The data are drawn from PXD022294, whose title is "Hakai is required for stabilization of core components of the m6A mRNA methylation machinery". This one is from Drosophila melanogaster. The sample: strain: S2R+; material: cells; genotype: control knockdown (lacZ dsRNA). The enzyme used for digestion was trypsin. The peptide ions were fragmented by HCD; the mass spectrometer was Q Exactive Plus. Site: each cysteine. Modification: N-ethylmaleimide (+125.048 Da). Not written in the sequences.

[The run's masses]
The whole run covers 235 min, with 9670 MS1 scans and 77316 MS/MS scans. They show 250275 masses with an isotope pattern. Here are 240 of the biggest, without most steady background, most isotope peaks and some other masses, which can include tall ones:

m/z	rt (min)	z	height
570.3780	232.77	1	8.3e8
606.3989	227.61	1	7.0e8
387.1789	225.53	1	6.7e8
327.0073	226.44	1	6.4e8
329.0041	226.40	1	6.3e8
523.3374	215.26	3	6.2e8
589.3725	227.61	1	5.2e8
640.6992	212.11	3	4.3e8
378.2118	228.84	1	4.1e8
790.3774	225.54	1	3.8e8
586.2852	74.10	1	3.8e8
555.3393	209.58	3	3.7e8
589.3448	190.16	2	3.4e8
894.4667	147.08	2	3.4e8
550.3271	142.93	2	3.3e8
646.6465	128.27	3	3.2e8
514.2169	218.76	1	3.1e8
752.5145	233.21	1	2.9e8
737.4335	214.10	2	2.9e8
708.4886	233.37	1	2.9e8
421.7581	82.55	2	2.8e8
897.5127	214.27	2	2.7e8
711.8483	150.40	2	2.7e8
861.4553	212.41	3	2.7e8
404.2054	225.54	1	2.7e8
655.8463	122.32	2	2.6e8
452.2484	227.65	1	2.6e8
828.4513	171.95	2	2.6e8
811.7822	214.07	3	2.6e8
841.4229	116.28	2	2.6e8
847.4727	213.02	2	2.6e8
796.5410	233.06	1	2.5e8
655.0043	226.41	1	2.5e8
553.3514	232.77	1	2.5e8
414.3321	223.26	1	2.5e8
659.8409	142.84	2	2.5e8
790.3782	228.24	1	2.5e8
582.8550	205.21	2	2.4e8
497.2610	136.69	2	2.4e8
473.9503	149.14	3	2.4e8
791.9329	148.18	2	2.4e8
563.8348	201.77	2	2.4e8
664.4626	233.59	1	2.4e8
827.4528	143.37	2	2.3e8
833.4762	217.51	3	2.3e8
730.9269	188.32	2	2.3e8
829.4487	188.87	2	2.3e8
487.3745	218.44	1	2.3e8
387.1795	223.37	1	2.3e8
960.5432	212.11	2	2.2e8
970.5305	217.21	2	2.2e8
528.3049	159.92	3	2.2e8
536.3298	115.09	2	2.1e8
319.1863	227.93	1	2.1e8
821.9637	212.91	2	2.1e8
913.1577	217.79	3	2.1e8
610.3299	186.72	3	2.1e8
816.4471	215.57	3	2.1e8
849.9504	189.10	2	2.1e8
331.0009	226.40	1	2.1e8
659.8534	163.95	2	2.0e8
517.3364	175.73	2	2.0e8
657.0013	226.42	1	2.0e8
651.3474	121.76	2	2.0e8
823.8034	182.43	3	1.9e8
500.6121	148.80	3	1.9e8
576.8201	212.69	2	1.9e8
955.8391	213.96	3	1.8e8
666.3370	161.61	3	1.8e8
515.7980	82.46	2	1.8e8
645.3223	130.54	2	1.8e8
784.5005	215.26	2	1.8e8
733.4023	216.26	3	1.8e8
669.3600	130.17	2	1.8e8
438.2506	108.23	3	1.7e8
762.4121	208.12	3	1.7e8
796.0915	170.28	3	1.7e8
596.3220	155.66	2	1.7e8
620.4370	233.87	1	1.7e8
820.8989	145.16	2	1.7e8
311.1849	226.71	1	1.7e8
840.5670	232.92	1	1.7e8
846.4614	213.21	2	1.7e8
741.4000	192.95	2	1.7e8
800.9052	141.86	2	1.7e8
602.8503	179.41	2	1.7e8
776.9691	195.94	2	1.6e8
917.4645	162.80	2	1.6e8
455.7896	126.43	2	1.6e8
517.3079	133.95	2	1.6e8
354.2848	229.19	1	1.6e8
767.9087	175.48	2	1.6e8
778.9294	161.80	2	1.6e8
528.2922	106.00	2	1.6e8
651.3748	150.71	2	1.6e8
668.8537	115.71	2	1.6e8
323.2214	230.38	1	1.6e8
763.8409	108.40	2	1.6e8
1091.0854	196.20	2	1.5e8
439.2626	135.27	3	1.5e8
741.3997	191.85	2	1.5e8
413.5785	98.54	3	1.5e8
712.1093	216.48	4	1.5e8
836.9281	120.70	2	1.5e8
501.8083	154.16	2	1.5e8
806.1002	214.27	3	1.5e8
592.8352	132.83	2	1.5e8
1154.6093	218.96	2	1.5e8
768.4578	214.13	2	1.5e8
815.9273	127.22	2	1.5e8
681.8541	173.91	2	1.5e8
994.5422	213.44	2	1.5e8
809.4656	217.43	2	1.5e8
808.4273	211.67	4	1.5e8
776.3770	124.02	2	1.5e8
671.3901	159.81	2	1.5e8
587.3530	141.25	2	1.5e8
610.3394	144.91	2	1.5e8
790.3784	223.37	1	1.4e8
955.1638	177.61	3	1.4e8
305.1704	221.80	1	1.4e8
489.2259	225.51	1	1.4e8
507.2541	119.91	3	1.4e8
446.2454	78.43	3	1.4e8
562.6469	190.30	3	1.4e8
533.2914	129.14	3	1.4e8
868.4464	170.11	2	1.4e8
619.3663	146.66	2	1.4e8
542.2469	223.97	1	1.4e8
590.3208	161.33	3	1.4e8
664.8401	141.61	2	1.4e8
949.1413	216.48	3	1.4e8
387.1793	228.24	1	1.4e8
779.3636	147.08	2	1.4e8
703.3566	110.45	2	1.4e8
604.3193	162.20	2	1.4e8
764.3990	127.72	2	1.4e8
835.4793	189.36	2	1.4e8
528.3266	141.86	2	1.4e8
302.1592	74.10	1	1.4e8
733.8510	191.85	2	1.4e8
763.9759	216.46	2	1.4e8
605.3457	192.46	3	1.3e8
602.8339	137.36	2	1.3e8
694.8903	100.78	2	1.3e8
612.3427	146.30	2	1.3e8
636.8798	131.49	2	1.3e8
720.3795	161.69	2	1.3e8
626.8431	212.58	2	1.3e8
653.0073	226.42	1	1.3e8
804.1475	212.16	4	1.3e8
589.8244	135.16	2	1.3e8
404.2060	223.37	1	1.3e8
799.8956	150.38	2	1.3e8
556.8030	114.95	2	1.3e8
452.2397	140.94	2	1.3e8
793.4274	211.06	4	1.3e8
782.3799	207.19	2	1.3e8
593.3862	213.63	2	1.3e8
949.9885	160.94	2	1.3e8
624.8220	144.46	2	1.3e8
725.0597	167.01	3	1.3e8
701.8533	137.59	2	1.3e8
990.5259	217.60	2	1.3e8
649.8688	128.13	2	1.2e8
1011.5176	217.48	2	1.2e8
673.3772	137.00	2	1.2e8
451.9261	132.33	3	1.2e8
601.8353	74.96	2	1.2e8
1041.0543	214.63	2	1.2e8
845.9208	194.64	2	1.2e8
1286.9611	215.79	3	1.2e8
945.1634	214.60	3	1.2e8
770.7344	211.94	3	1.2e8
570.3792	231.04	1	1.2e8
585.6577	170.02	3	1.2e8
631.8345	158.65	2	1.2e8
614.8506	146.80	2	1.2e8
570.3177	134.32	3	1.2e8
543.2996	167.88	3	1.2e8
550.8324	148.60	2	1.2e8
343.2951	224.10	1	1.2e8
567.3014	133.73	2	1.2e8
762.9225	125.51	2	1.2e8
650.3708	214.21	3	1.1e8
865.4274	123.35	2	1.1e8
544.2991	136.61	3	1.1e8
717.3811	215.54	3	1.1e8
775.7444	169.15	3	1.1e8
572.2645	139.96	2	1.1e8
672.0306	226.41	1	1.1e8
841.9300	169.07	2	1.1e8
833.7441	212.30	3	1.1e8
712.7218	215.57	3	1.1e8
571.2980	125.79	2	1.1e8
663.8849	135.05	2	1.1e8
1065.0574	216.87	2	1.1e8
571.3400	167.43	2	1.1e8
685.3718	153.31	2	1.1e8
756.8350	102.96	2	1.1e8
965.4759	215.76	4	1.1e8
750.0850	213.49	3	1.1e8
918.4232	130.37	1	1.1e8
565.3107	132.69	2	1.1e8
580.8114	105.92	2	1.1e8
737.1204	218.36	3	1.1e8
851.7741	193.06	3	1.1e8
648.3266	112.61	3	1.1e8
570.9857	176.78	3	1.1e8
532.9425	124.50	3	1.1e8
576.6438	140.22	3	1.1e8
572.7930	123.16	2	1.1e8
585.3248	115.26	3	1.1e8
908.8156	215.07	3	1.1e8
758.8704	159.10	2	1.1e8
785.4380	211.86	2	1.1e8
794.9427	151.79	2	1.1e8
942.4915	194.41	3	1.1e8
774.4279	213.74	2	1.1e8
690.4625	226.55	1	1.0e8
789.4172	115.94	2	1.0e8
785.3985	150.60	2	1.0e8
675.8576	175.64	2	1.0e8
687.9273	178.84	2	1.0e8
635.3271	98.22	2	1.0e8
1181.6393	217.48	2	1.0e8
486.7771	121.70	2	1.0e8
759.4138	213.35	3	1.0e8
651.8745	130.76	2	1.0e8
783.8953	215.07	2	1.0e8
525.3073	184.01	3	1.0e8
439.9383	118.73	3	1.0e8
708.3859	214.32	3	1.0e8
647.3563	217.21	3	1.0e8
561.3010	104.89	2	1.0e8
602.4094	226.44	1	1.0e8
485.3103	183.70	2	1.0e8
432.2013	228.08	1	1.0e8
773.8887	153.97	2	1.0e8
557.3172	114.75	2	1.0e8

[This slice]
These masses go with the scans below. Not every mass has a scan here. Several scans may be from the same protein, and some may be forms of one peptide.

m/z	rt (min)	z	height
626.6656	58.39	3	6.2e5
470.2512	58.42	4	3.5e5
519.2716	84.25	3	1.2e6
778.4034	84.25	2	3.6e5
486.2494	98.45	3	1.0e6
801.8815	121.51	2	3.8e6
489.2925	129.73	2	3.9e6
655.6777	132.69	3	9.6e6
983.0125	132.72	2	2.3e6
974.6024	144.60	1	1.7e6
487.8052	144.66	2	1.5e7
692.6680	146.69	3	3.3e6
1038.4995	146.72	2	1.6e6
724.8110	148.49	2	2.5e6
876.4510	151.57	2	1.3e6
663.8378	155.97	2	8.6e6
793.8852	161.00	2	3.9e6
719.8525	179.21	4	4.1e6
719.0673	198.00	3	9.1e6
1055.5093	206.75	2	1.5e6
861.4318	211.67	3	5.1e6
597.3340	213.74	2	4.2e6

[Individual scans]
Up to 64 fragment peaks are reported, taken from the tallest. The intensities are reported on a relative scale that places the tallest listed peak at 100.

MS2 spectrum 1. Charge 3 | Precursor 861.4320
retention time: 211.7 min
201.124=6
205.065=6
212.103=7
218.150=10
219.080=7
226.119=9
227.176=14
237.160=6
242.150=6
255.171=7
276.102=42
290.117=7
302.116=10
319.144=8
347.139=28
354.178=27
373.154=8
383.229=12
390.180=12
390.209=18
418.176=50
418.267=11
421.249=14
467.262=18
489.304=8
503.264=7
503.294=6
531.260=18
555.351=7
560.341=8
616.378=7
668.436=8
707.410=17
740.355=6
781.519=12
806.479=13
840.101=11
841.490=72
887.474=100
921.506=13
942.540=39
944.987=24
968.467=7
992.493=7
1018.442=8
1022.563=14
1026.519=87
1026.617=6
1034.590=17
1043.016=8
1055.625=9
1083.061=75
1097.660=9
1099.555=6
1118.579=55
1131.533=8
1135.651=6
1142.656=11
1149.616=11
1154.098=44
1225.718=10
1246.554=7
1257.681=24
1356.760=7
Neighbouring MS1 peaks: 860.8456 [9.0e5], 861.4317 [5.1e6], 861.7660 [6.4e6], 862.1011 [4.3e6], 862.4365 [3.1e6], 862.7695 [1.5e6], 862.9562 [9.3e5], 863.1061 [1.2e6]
Proposed peptide: AGM[+15.9949]AAIYDPERELDLDVFAASLAK - confident
Identified fragments: y2-NH3 201.124; internal GM[+15.9949] 205.065; b3-CH4SO 212.103; y2 218.150; internal M[+15.9949]A 219.080; b3 276.102; internal M[+15.9949]AA 290.117; a4 319.144; b4 347.139; b5-CH4SO 354.178; a5 390.180; b5 418.176; y4 418.267; b6-CH4SO 467.262; y5 489.304; a6 503.264; b6 531.260; y6 560.341; y7 707.410; internal PERELD 740.355; y8 806.479; precursor-CH4SO+++ 840.101; y16++ 887.474; y9 921.506; y17++ 944.987; y18++ 1026.519; y10 1034.590; y19++ 1083.061; y20++ 1118.579; y11 1149.616; y21++ 1154.098
Probably co-isolated: KIAEILLSSAAQVDSLTPQLISAGR, charge 3, m/z 861.16; its peaks: y4 390.209; y5 503.294; b5 555.351; y6 616.378; b6 668.436; b7 781.519; y8 841.490; y9 942.540; b10 1026.617; y10 1055.625; b11 1097.660; y11 1142.656; b12 1225.718; y12 1257.681

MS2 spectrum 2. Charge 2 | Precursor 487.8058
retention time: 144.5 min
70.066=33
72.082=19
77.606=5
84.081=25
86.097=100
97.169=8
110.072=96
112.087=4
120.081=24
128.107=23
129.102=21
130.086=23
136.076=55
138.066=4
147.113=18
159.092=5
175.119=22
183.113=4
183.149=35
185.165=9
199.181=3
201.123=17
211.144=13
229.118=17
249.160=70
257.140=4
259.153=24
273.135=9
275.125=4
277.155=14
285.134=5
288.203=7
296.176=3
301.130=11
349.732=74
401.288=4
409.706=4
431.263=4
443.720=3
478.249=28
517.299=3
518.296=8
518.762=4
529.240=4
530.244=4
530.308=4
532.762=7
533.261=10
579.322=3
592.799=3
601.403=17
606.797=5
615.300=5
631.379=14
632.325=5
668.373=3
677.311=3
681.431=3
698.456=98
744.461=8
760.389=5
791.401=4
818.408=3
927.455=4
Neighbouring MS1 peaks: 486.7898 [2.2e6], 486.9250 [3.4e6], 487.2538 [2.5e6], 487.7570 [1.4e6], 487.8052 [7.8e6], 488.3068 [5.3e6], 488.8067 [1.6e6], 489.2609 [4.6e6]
Proposed peptide: IYPISIIR - probable
Identified fragments: immonium P 70.066; immonium L/I 86.097; immonium R-NH3 112.087; immonium Y 136.076; y1 175.119; internal IS-H2O 183.113; internal PI-CO 183.149; internal IS 201.123; internal PI 211.144; a2 249.160; b2 277.155; y2 288.203; y6++ 349.732; y3 401.288; y7++ 431.263; y5 601.403; y6-NH3 681.431; y6 698.456

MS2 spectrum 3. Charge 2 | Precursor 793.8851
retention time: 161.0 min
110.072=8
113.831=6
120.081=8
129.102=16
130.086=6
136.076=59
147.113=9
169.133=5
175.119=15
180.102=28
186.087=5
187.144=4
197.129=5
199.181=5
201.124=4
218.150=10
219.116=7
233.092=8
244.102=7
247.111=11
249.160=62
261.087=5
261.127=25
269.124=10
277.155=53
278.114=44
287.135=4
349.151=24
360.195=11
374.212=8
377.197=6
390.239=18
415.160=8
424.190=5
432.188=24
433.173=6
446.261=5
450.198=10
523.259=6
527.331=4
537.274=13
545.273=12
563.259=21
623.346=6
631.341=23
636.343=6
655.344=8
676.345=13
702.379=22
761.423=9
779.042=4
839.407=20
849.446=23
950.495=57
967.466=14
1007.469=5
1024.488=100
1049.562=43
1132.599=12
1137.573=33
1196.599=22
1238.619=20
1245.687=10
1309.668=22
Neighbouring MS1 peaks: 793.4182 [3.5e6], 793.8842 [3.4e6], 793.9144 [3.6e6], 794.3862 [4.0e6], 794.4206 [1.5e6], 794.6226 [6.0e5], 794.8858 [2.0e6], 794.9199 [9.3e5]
Proposed peptide: YNATIGQYIGEMAR - confident
Identified fragments: immonium Y 136.076; y1 175.119; internal NA 186.087; internal YI-CO 249.160; b2-NH3 261.087; internal NAT-H2O 269.124; internal YI 277.155; b2 278.114; internal NAT 287.135; b3 349.151; y3 377.197; b4-H2O 432.188; b4-NH3 433.173; b4 450.198; b5-H2O 545.273; y5 563.259; y6 676.345; y7 839.407; y8 967.466; y9 1024.488; y10 1137.573; y11 1238.619; y12 1309.668

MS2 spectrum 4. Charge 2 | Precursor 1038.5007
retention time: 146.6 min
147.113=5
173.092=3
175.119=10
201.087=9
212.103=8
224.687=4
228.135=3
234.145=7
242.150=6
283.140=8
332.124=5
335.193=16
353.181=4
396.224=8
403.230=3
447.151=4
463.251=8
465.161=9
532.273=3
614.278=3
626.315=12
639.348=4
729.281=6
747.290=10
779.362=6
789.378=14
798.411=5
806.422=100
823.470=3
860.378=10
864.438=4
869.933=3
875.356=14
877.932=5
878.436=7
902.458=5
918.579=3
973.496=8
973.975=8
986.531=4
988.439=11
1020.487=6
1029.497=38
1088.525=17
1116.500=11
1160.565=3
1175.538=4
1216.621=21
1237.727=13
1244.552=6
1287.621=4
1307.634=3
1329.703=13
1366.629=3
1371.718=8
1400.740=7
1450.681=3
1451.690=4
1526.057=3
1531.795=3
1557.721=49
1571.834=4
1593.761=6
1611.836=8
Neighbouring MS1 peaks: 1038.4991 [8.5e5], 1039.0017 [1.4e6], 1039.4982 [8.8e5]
Proposed peptide: EGYDPNAIKDALYYQTSK - confident
Identified fragments: y1 147.113; internal PN 212.103; y2 234.145; internal PNA 283.140; b3-H2O 332.124; y3 335.193; internal PNAI 396.224; b4-H2O 447.151; y4 463.251; b4 465.161; y5 626.315; internal PNAIKD 639.348; b7-H2O 729.281; b7 747.290; y6 789.378; y14++ 806.422; b8 860.378; y7 902.458; y8 973.496; y17++ 973.975; precursor-H2O++ 1029.497; y9 1088.525; y10 1216.621; b12 1287.621; y11 1329.703; y12 1400.740; b13 1450.681; b13 isotope 1451.690; y14 1611.836

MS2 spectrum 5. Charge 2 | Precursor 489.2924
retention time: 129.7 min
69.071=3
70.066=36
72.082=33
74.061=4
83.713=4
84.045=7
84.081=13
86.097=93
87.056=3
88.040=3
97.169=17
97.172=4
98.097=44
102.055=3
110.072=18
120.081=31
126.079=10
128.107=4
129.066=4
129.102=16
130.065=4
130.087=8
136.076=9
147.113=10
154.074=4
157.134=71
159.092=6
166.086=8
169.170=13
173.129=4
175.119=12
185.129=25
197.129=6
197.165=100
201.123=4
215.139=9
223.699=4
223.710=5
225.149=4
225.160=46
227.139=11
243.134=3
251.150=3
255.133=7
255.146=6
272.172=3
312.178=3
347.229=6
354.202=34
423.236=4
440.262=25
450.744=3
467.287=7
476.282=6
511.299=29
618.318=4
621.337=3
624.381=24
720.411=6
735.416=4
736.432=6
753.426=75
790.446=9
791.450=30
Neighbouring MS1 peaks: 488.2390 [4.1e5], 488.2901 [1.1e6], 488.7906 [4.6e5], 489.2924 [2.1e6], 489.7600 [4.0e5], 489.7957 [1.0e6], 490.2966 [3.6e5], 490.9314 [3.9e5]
Proposed peptide: unidentified

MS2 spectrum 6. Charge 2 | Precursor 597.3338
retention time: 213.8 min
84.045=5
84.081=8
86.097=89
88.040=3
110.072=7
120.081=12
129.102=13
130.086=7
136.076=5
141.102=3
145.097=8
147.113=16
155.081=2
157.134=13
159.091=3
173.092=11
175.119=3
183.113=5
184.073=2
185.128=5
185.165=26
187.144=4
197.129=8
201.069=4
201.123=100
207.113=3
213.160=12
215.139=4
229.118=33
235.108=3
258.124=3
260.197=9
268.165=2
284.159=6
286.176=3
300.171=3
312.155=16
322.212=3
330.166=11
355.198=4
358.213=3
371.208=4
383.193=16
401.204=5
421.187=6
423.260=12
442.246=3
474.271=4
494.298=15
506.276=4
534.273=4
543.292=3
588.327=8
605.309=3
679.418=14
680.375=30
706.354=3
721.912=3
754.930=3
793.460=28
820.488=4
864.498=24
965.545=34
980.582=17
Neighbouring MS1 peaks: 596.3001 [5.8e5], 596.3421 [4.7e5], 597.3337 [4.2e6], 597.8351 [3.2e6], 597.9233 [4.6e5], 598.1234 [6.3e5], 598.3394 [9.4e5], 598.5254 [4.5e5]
Proposed peptide: DLTALWAYIK - confident
Identified fragments: immonium K-NH3 84.081; immonium L/I 86.097; a1 88.040; y1-H2O 129.102; y1-NH3 130.086; immonium Y 136.076; internal TA-CO 145.097; y1 147.113; internal TA-H2O 155.081; internal AL-CO 157.134; immonium W 159.091; internal TA 173.092; internal AL 185.128; internal LT-CO 187.144; internal LT-H2O 197.129; a2 201.123; internal AY-CO 207.113; internal LT 215.139; b2 229.118; internal AY 235.108; internal WA 258.124; y2 260.197; internal LTA-H2O 268.165; internal LTA 286.176; internal LW 300.171; b3-H2O 312.155; b3 330.166; internal ALW 371.208; b4-H2O 383.193; b4 401.204; internal WAY 421.187; y3 423.260; internal ALWA 442.246; y8-H2O++ 474.271; y4 494.298; internal LWAY 534.273; precursor-H2O++ 588.327; y5 680.375; y6 793.460; y7 864.498; y8 965.545

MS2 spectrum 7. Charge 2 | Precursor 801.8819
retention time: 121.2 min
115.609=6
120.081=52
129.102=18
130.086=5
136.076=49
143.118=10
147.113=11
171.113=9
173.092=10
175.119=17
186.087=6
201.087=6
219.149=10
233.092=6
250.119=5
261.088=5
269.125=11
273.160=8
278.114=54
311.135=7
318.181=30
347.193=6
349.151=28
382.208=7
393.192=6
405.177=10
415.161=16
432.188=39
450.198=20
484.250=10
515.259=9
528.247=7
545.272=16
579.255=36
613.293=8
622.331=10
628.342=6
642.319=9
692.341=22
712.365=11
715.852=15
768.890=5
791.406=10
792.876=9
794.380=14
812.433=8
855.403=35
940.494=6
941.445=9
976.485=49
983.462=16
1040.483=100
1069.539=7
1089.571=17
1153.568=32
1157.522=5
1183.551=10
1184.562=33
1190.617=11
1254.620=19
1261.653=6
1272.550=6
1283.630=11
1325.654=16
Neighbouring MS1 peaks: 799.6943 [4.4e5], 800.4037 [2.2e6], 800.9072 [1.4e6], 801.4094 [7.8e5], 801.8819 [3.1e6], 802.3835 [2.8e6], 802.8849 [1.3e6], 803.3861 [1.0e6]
Against scan 3, this peptide measures about 15.99 Da heavier. Shared peaks include that scan's b2, b3, b4 and y1. Moved by the same mass: that scan's y3 to 393.192, y5 to 579.255, y6 to 692.341, y7 to 855.403, y8 to 983.462.
Proposed peptide: YNATIGQYIGEM[+15.9949]AR - confident
Identified fragments: immonium Y 136.076; internal AT 173.092; y1 175.119; internal NA 186.087; a2 250.119; b2-NH3 261.088; b2 278.114; b3 349.151; y3 393.192; b4-H2O 432.188; b4 450.198; y5-CH4SO 515.259; b5-H2O 545.272; y5 579.255; y6-CH4SO 628.342; y6 692.341; y7-CH4SO 791.406; precursor-H2O++ 792.876; y7 855.403; y9-CH4SO 976.485; y8 983.462; y9 1040.483; y10-CH4SO 1089.571; y10 1153.568; y11-CH4SO 1190.617; y11 1254.620; y12-CH4SO 1261.653; y12 1325.654
Probably co-isolated: GLFVDEQVVEHAEK, charge 2, m/z 800.40; its peaks: y1 147.113; b2 171.113; b3 318.181; y3 347.193; y4 484.250; y5 613.293; y6 712.365

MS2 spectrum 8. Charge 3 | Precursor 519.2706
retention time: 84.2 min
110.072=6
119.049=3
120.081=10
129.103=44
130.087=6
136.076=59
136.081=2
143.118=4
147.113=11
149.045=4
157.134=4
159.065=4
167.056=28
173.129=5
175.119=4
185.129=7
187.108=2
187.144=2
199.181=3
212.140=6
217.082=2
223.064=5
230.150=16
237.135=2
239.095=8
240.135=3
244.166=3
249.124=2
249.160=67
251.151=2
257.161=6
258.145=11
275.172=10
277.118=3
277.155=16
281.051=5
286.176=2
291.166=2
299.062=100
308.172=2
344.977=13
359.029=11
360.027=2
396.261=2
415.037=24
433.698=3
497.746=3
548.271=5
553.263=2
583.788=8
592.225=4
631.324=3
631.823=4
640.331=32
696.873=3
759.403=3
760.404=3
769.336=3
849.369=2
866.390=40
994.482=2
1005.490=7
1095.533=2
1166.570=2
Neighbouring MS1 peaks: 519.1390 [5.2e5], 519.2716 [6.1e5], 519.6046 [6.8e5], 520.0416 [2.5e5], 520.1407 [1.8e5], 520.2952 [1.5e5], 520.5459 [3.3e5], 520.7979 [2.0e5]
Proposed peptide: YILATKPSEYDQK - confident
Identified fragments: y1-H2O 129.103; y1-NH3 130.087; immonium Y 136.076; y1 147.113; internal LA-CO 157.134; internal LA 185.129; internal TK-H2O 212.140; internal SE 217.082; internal TK 230.150; a2 249.160; y2-H2O 257.161; y2-NH3 258.145; y2 275.172; b2 277.155; internal LAT 286.176; y7++ 433.698; y8++ 497.746; y9++ 548.271; y4 553.263; y10++ 583.788; internal PSEYD 592.225; y11-H2O++ 631.324; y11-NH3++ 631.823; y11++ 640.331; y12++ 696.873; y6 769.336; y7-NH3 849.369; y7 866.390; y8 994.482; y9 1095.533; y10 1166.570

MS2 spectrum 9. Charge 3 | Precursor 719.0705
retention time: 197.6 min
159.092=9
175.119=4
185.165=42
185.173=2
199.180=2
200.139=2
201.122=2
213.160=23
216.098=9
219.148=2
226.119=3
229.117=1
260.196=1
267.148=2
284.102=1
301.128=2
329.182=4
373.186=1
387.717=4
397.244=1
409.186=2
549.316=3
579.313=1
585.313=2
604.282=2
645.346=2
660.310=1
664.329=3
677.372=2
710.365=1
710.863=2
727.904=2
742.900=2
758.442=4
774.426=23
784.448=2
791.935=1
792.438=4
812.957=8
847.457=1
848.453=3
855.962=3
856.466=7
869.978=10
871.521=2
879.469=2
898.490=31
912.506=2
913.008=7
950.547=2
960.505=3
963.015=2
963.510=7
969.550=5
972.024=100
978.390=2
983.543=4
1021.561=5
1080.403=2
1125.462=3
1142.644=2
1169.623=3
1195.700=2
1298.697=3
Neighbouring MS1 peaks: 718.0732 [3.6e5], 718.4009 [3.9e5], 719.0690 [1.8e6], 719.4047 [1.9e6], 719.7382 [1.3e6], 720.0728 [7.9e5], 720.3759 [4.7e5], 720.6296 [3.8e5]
Proposed peptide: LVFGNGLRPQIWPQFVQR - confident
Identified fragments: immonium W 159.092; y1 175.119; a2 185.165; b2 213.160; internal PQ 226.119; internal PQF 373.186; y6++ 387.717; y4 549.316; y5 677.372; y11++ 727.904; y6 774.426; y12++ 784.448; y13++ 812.957; y14++ 869.978; y15++ 898.490; y7 960.505; y16-NH3++ 963.510; y16++ 972.024; y17++ 1021.561; b11 1195.700; y10 1298.697

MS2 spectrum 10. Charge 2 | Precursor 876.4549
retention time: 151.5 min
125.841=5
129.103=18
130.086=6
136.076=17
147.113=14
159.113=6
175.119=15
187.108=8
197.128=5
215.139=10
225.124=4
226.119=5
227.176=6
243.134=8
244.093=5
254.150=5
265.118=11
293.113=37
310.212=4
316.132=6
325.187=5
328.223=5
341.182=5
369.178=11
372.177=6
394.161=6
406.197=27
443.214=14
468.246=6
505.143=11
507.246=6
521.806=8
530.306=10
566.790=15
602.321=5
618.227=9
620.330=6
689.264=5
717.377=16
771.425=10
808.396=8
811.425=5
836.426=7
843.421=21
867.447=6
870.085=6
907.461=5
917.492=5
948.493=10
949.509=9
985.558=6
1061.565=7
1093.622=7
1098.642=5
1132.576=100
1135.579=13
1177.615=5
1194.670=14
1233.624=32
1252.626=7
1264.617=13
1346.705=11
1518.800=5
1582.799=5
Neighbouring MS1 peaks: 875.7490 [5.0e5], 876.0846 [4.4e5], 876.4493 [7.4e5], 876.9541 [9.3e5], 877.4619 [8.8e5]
Proposed peptide: YELLTPQVYDQVQR - confident
Identified fragments: immonium Y 136.076; y1 175.119; internal LT-H2O 197.128; internal LT 215.139; internal EL-H2O 225.124; internal PQ 226.119; internal LL 227.176; internal EL 243.134; internal DQ 244.093; a2 265.118; b2 293.113; internal LLT-H2O 310.212; internal PQV 325.187; internal LLT 328.223; b3 406.197; y4 530.306; y9++ 566.790; b5-H2O 602.321; b5 620.330; b6 717.377; y6 808.396; precursor-H2O++ 867.447; y7 907.461; y9 1132.576; y10 1233.624; y11 1346.705

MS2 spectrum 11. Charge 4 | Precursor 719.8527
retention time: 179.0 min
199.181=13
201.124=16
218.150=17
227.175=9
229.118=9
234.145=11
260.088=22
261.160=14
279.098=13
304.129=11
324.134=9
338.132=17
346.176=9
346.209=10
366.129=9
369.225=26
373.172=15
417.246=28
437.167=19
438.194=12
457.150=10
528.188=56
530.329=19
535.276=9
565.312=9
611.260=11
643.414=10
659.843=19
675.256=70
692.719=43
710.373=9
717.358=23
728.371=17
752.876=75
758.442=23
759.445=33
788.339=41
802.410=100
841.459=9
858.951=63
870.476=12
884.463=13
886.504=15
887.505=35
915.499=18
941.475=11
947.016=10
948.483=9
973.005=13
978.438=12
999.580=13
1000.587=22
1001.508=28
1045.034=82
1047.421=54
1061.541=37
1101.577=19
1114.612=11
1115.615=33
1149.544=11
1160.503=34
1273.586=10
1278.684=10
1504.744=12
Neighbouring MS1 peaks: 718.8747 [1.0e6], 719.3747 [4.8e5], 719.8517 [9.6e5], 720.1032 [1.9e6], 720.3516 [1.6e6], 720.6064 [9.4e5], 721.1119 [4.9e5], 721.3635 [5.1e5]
Proposed peptide: HGDM[+15.9949]AFISGDLLVADEKGYLYFKDR - confident
Identified fragments: internal LL-CO 199.181; internal IS 201.124; internal LL 227.175; internal DL 229.118; internal SGD 260.088; internal FI 261.160; b6++ 338.132; internal DEK 373.172; b8++ 438.194; b4 457.150; b5 528.188; y13+++ 535.276; y4 565.312; b6-CH4SO 611.260; y10++ 659.843; b6 675.256; y11++ 717.358; y5 728.371; y12++ 752.876; b7 788.339; y13++ 802.410; y6 841.459; y14++ 858.951; y15++ 915.499; y16++ 973.005; y18++ 1045.034; b10 1047.421; y8 1061.541; y19++ 1101.577; b11 1160.503; b12 1273.586; y12 1504.744

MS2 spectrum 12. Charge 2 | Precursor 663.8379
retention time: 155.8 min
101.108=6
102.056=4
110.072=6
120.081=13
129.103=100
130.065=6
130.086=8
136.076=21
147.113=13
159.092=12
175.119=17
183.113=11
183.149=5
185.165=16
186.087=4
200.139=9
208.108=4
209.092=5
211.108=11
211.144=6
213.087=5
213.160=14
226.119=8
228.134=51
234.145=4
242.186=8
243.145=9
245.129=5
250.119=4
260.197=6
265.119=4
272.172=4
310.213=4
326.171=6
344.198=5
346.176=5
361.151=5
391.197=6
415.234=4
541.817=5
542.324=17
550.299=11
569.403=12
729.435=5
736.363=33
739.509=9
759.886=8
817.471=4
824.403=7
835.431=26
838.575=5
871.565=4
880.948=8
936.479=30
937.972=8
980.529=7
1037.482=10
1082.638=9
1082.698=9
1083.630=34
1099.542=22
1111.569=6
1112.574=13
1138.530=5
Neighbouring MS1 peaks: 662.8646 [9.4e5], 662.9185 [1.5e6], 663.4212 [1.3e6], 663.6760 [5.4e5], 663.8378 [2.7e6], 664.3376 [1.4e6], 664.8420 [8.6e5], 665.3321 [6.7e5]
Proposed peptide: LNYTVADVFER - confident
Identified fragments: immonium E 102.056; immonium F 120.081; immonium Y 136.076; y1 175.119; a2 200.139; b2-NH3 211.108; b2 228.134; b3 391.197; y4 550.299; y6 736.363; y7 835.431; y8 936.479; y9 1099.542

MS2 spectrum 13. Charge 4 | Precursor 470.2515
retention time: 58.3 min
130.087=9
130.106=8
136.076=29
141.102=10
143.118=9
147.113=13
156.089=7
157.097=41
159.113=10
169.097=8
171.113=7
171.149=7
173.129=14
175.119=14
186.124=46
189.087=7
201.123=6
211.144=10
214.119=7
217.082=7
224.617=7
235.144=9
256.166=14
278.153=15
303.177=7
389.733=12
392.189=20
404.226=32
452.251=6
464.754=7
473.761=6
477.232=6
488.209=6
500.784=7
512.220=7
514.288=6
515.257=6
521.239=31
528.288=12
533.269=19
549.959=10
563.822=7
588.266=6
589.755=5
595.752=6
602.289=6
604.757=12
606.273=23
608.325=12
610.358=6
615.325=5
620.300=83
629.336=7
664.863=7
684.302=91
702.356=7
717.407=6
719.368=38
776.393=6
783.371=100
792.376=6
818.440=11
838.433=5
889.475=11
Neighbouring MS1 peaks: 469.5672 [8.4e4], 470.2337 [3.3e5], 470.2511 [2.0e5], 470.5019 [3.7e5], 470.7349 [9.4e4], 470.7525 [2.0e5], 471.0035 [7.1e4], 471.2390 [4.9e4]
Proposed peptide: NVQAHPDKVAVVSETQR - confident
Identified fragments: y1 175.119; a2 186.124; b2 214.119; y2 303.177; y3 404.226; y4-H2O 515.257; y4 533.269; y5-H2O 602.289; internal PDKVAV 610.358; y5 620.300; y12++ 664.863; y6 719.368; y7 818.440; y8 889.475

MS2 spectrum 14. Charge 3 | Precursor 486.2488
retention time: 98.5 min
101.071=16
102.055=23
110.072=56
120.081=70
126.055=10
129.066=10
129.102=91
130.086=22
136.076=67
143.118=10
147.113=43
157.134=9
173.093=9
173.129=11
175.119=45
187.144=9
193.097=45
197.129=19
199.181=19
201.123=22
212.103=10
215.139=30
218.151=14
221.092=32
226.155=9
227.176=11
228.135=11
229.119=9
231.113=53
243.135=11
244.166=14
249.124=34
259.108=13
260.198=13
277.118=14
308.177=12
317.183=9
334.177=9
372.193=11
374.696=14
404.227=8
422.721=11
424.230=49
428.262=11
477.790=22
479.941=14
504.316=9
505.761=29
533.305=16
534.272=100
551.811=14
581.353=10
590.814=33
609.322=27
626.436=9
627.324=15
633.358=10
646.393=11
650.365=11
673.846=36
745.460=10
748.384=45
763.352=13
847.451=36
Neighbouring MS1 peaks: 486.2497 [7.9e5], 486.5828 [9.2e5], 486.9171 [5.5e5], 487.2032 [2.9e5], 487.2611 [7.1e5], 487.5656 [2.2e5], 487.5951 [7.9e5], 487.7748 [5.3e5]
Proposed peptide: EFLGYVDEKASAK - confident
Identified fragments: a1 102.055; immonium F 120.081; y1-H2O 129.102; y1-NH3 130.086; immonium Y 136.076; y1 147.113; internal GY-CO 193.097; y2-NH3 201.123; y2 218.151; internal GY 221.092; a2 249.124; b2-H2O 259.108; b2 277.118; y6-H2O++ 308.177; y6++ 317.183; internal LGY 334.177; b3-H2O 372.193; y7++ 374.696; y8++ 424.230; y5 504.316; y9++ 505.761; y10++ 534.272; y11++ 590.814; y6 633.358; y7 748.384; y8 847.451

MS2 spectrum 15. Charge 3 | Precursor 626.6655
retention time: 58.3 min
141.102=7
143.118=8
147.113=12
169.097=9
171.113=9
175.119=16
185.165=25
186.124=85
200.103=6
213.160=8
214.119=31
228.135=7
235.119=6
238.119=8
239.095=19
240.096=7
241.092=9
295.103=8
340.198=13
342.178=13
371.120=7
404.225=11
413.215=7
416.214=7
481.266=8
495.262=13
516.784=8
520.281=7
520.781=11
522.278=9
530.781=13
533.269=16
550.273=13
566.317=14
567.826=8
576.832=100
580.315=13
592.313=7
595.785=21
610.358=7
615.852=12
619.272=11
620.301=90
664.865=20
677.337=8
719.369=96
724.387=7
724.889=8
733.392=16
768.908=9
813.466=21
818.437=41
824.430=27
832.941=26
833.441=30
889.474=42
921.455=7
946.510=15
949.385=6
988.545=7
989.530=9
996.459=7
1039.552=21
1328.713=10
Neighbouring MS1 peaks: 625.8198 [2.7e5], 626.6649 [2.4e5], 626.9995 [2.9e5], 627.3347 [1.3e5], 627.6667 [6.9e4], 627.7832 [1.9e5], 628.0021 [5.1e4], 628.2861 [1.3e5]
Same neutral mass as scan 13, at another charge and at about the same time. Recurring here: that scan's y1, y3, y4, y5, y6, y7, y8 and y12++.
Proposed peptide: NVQAHPDKVAVVSETQR - confident
Identified fragments: internal VA-CO 143.118; internal VA 171.113; y1 175.119; a2 186.124; internal QA 200.103; b2 214.119; internal VQ 228.135; internal HP 235.119; b3 342.178; y3 404.225; b4 413.215; b9++ 495.262; a5 522.278; b10++ 530.781; y4 533.269; b5 550.273; b11++ 580.315; internal PDKVAV 610.358; y5 620.301; y12++ 664.865; y6 719.369; y13-H2O++ 724.387; y13-H2O++ isotope 724.889; y13++ 733.392; y14++ 768.908; y7 818.437; y15-NH3++ 824.430; y15++ 832.941; y15++ isotope 833.441; y8 889.474; y9 988.545; y12 1328.713

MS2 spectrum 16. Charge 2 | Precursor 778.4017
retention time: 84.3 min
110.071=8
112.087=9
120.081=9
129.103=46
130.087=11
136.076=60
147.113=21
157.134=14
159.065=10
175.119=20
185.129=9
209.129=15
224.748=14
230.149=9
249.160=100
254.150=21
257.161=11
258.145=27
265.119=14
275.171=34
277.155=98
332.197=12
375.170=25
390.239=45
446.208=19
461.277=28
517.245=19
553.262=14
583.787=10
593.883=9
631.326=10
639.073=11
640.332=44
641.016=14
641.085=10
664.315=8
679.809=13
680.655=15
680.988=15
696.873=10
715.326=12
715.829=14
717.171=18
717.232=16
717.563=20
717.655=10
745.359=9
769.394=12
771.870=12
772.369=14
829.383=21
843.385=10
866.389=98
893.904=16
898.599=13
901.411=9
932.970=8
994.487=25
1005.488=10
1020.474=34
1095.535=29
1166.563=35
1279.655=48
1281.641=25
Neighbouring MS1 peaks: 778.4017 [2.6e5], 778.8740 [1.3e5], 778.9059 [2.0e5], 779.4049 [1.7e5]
The same neutral mass as scan 8, in a different charge state and at about the same time. Shared peaks include that scan's y4, y7, y8, y9, y10, y10++, y11++ and y12++.
Proposed peptide: YILATKPSEYDQK - confident
Identified fragments: y1-H2O 129.103; y1-NH3 130.087; immonium Y 136.076; y1 147.113; internal LA-CO 157.134; internal LA 185.129; internal TK 230.149; a2 249.160; y2-H2O 257.161; y2-NH3 258.145; y2 275.171; b2 277.155; b3 390.239; b4 461.277; y4 553.262; y10++ 583.787; y11-H2O++ 631.326; y11++ 640.332; y12++ 696.873; precursor-H2O++ 769.394; y7 866.389; y8 994.487; y9 1095.535; y10 1166.563; y11 1279.655; b11 1281.641

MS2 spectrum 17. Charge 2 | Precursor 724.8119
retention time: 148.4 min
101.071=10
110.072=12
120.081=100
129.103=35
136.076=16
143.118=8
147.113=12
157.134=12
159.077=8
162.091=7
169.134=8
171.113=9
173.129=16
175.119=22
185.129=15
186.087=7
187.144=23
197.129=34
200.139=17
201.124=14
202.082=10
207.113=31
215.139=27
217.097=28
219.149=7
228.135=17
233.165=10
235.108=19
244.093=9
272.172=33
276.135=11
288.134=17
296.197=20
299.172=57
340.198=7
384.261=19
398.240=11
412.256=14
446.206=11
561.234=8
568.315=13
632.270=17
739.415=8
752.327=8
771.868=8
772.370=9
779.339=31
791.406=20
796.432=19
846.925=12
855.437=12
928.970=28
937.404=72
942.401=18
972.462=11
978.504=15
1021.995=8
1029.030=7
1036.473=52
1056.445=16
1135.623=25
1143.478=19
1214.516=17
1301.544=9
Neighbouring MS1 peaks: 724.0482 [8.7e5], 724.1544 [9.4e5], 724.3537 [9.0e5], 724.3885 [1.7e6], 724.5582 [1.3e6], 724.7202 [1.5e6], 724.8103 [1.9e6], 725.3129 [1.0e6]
Proposed peptide: FSASNYFADCAK - confident
Identified fragments: immonium F 120.081; y1-H2O 129.103; immonium Y 136.076; y1 147.113; y2-H2O 200.139; y2-NH3 201.124; a2 207.113; b2-H2O 217.097; b2 235.108; b3-H2O 288.134; y3 446.206; y4 561.234; y5 632.270; y6 779.339; y7 942.401; y8 1056.445; y9 1143.478; y10 1214.516; y11 1301.544

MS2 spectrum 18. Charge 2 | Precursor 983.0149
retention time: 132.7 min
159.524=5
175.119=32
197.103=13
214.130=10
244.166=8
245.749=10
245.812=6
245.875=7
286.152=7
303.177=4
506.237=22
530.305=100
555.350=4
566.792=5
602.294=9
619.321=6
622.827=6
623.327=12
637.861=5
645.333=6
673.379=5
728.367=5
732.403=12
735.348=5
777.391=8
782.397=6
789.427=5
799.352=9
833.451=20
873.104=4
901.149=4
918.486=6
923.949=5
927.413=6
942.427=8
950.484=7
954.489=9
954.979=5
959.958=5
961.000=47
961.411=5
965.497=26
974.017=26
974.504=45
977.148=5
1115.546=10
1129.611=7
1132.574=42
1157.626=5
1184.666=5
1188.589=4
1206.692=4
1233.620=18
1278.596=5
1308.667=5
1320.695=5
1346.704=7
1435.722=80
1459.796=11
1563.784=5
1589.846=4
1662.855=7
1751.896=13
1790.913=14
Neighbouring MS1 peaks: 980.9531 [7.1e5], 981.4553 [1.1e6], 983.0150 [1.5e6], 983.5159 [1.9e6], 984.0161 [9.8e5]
Relative to scan 10, this peptide measures about 213.12 Da heavier. The peaks in common include that scan's y1, y4, y9, y9++, y10 and y11. Shifted by that mass: scan 10's b2 to 506.237 (b4 here), b3 to 619.321 (b5 here), b5 to 833.451 (b7 here).
Proposed peptide: GRYELLTPQVYDQVQR - confident
Identified fragments: y1 175.119; b2-NH3 197.103; b2 214.130; y2-NH3 286.152; y2 303.177; b4 506.237; y4 530.305; y9++ 566.792; b5-NH3 602.294; b5 619.321; y5 645.333; b6 732.403; b13++ 782.397; b7 833.451; precursor-H2O++ 974.017; precursor-NH3++ 974.504; y9-NH3 1115.546; y9 1132.574; b10 1157.626; y10 1233.620; b11 1320.695; y11 1346.704; b12 1435.722; y12 1459.796; b13 1563.784; b14 1662.855; y14 1751.896; b15 1790.913

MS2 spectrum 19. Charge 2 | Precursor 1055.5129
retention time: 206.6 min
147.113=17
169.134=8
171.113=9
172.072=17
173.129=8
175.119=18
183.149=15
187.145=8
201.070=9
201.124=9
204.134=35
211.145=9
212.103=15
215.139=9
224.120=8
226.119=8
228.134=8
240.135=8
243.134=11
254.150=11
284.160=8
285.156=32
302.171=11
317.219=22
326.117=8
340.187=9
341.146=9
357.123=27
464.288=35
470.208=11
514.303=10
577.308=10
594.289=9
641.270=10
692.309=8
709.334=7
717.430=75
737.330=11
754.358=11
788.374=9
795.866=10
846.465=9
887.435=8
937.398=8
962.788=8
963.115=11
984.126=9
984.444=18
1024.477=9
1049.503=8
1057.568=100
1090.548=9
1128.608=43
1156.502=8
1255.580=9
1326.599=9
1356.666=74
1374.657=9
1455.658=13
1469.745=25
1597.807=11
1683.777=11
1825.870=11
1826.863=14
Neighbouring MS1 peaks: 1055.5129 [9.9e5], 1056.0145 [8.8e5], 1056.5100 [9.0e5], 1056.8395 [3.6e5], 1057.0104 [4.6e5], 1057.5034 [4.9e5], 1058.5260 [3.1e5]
Proposed peptide: NGLCQLCAPNEPGVFIGK - confident
Identified fragments: y1 147.113; internal GL 171.113; b2 172.072; y2 204.134; internal PN 212.103; internal PGV 254.150; b3 285.156; y3 317.219; internal PNE 341.146; internal CQ 357.123; y4 464.288; internal LCQ 470.208; internal PGVFI 514.303; internal PNEPGV 594.289; b5 641.270; y7 717.430; b6-NH3 737.330; b6 754.358; y8 846.465; y10 1057.568; y11 1128.608; y12 1356.666; y13 1469.745; y14 1597.807; y15 1825.870; y15 isotope 1826.863

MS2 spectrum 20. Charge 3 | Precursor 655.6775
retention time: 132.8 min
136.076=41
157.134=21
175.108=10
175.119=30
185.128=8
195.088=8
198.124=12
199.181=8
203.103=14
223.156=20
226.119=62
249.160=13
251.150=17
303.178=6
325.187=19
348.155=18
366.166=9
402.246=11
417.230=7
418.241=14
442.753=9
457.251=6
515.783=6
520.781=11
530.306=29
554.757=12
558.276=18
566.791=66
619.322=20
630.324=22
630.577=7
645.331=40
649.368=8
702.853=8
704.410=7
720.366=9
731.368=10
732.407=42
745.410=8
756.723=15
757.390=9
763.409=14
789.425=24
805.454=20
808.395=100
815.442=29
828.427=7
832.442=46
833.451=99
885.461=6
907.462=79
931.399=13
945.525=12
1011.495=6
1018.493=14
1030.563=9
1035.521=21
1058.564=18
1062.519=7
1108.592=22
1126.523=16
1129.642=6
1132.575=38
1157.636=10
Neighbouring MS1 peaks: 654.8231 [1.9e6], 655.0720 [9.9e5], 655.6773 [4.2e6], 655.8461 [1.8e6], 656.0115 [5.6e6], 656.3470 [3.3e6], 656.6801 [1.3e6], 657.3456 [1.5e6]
Same neutral mass as scan 18, at another charge and at about the same time. Shared peaks include scan 18's b7, b10, y1, y2, y4, y5, y9 and y9++.
Proposed peptide: GRYELLTPQVYDQVQR - confident
Identified fragments: immonium Y 136.076; y1 175.119; internal PQ-CO 198.124; internal PQ 226.119; y2 303.178; internal PQV 325.187; y3 402.246; b7++ 417.230; b9-H2O++ 520.781; y4 530.306; y9-NH3++ 558.276; y9++ 566.791; b5 619.322; y5 645.331; a6 704.410; b6 732.407; a7 805.454; y6 808.395; b7-H2O 815.442; b7 833.451; y7 907.462; y8-NH3 1018.493; a9 1030.563; y8 1035.521; b9 1058.564; a10 1129.642; y9 1132.575; b10 1157.636
Probably co-isolated: ALDTM[+15.9949]NFDLVR, charge 2, m/z 655.82; its peaks: b2 185.128; y5 649.368; y6 763.409; y8 1011.495; y9 1126.523

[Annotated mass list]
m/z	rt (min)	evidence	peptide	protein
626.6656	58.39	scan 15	NVQAHPDKVAVVSETQR	Fatp1
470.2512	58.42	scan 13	NVQAHPDKVAVVSETQR	Fatp1
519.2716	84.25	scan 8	YILATKPSEYDQK	Fatp1
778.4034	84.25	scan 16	YILATKPSEYDQK	Fatp1
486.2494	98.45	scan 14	EFLGYVDEKASAK	Fatp1
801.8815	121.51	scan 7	YNATIGQYIGEM[+15.9949]AR	Fatp1
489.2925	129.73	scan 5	unknown	-
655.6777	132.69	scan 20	GRYELLTPQVYDQVQR	Fatp1
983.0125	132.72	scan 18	GRYELLTPQVYDQVQR	Fatp1
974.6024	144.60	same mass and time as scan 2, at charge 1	IYPISIIR	Fatp1
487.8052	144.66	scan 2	IYPISIIR	Fatp1
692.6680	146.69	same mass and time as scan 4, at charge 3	EGYDPNAIKDALYYQTSK	Fatp1
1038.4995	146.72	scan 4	EGYDPNAIKDALYYQTSK	Fatp1
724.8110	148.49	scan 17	FSASNYFADCAK	Fatp1
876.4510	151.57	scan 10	YELLTPQVYDQVQR	Fatp1
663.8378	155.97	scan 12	LNYTVADVFER	Fatp1
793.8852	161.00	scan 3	YNATIGQYIGEMAR	Fatp1
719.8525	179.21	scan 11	HGDM[+15.9949]AFISGDLLVADEKGYLYFKDR	Fatp1
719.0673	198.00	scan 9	LVFGNGLRPQIWPQFVQR	Fatp1
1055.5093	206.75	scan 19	NGLCQLCAPNEPGVFIGK	Fatp1
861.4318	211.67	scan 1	AGM[+15.9949]AAIYDPERELDLDVFAASLAK	Fatp1
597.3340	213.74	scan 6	DLTALWAYIK	Fatp1

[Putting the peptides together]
- Scans 1, 2, 3, 4, 6, 7, 8, 9, 10, 11, 12, 13, 14, 15, 16, 17, 18, 19 and 20: 15 peptides of long-chain-fatty-acid--CoA ligase (Fatp1, E1JHE4). These scans cover residues 154-163, 174-201, 418-456, 461-478, 517-524, 537-554, 563-575, 584-608, 652-675 and 708-741 of its 746 residues.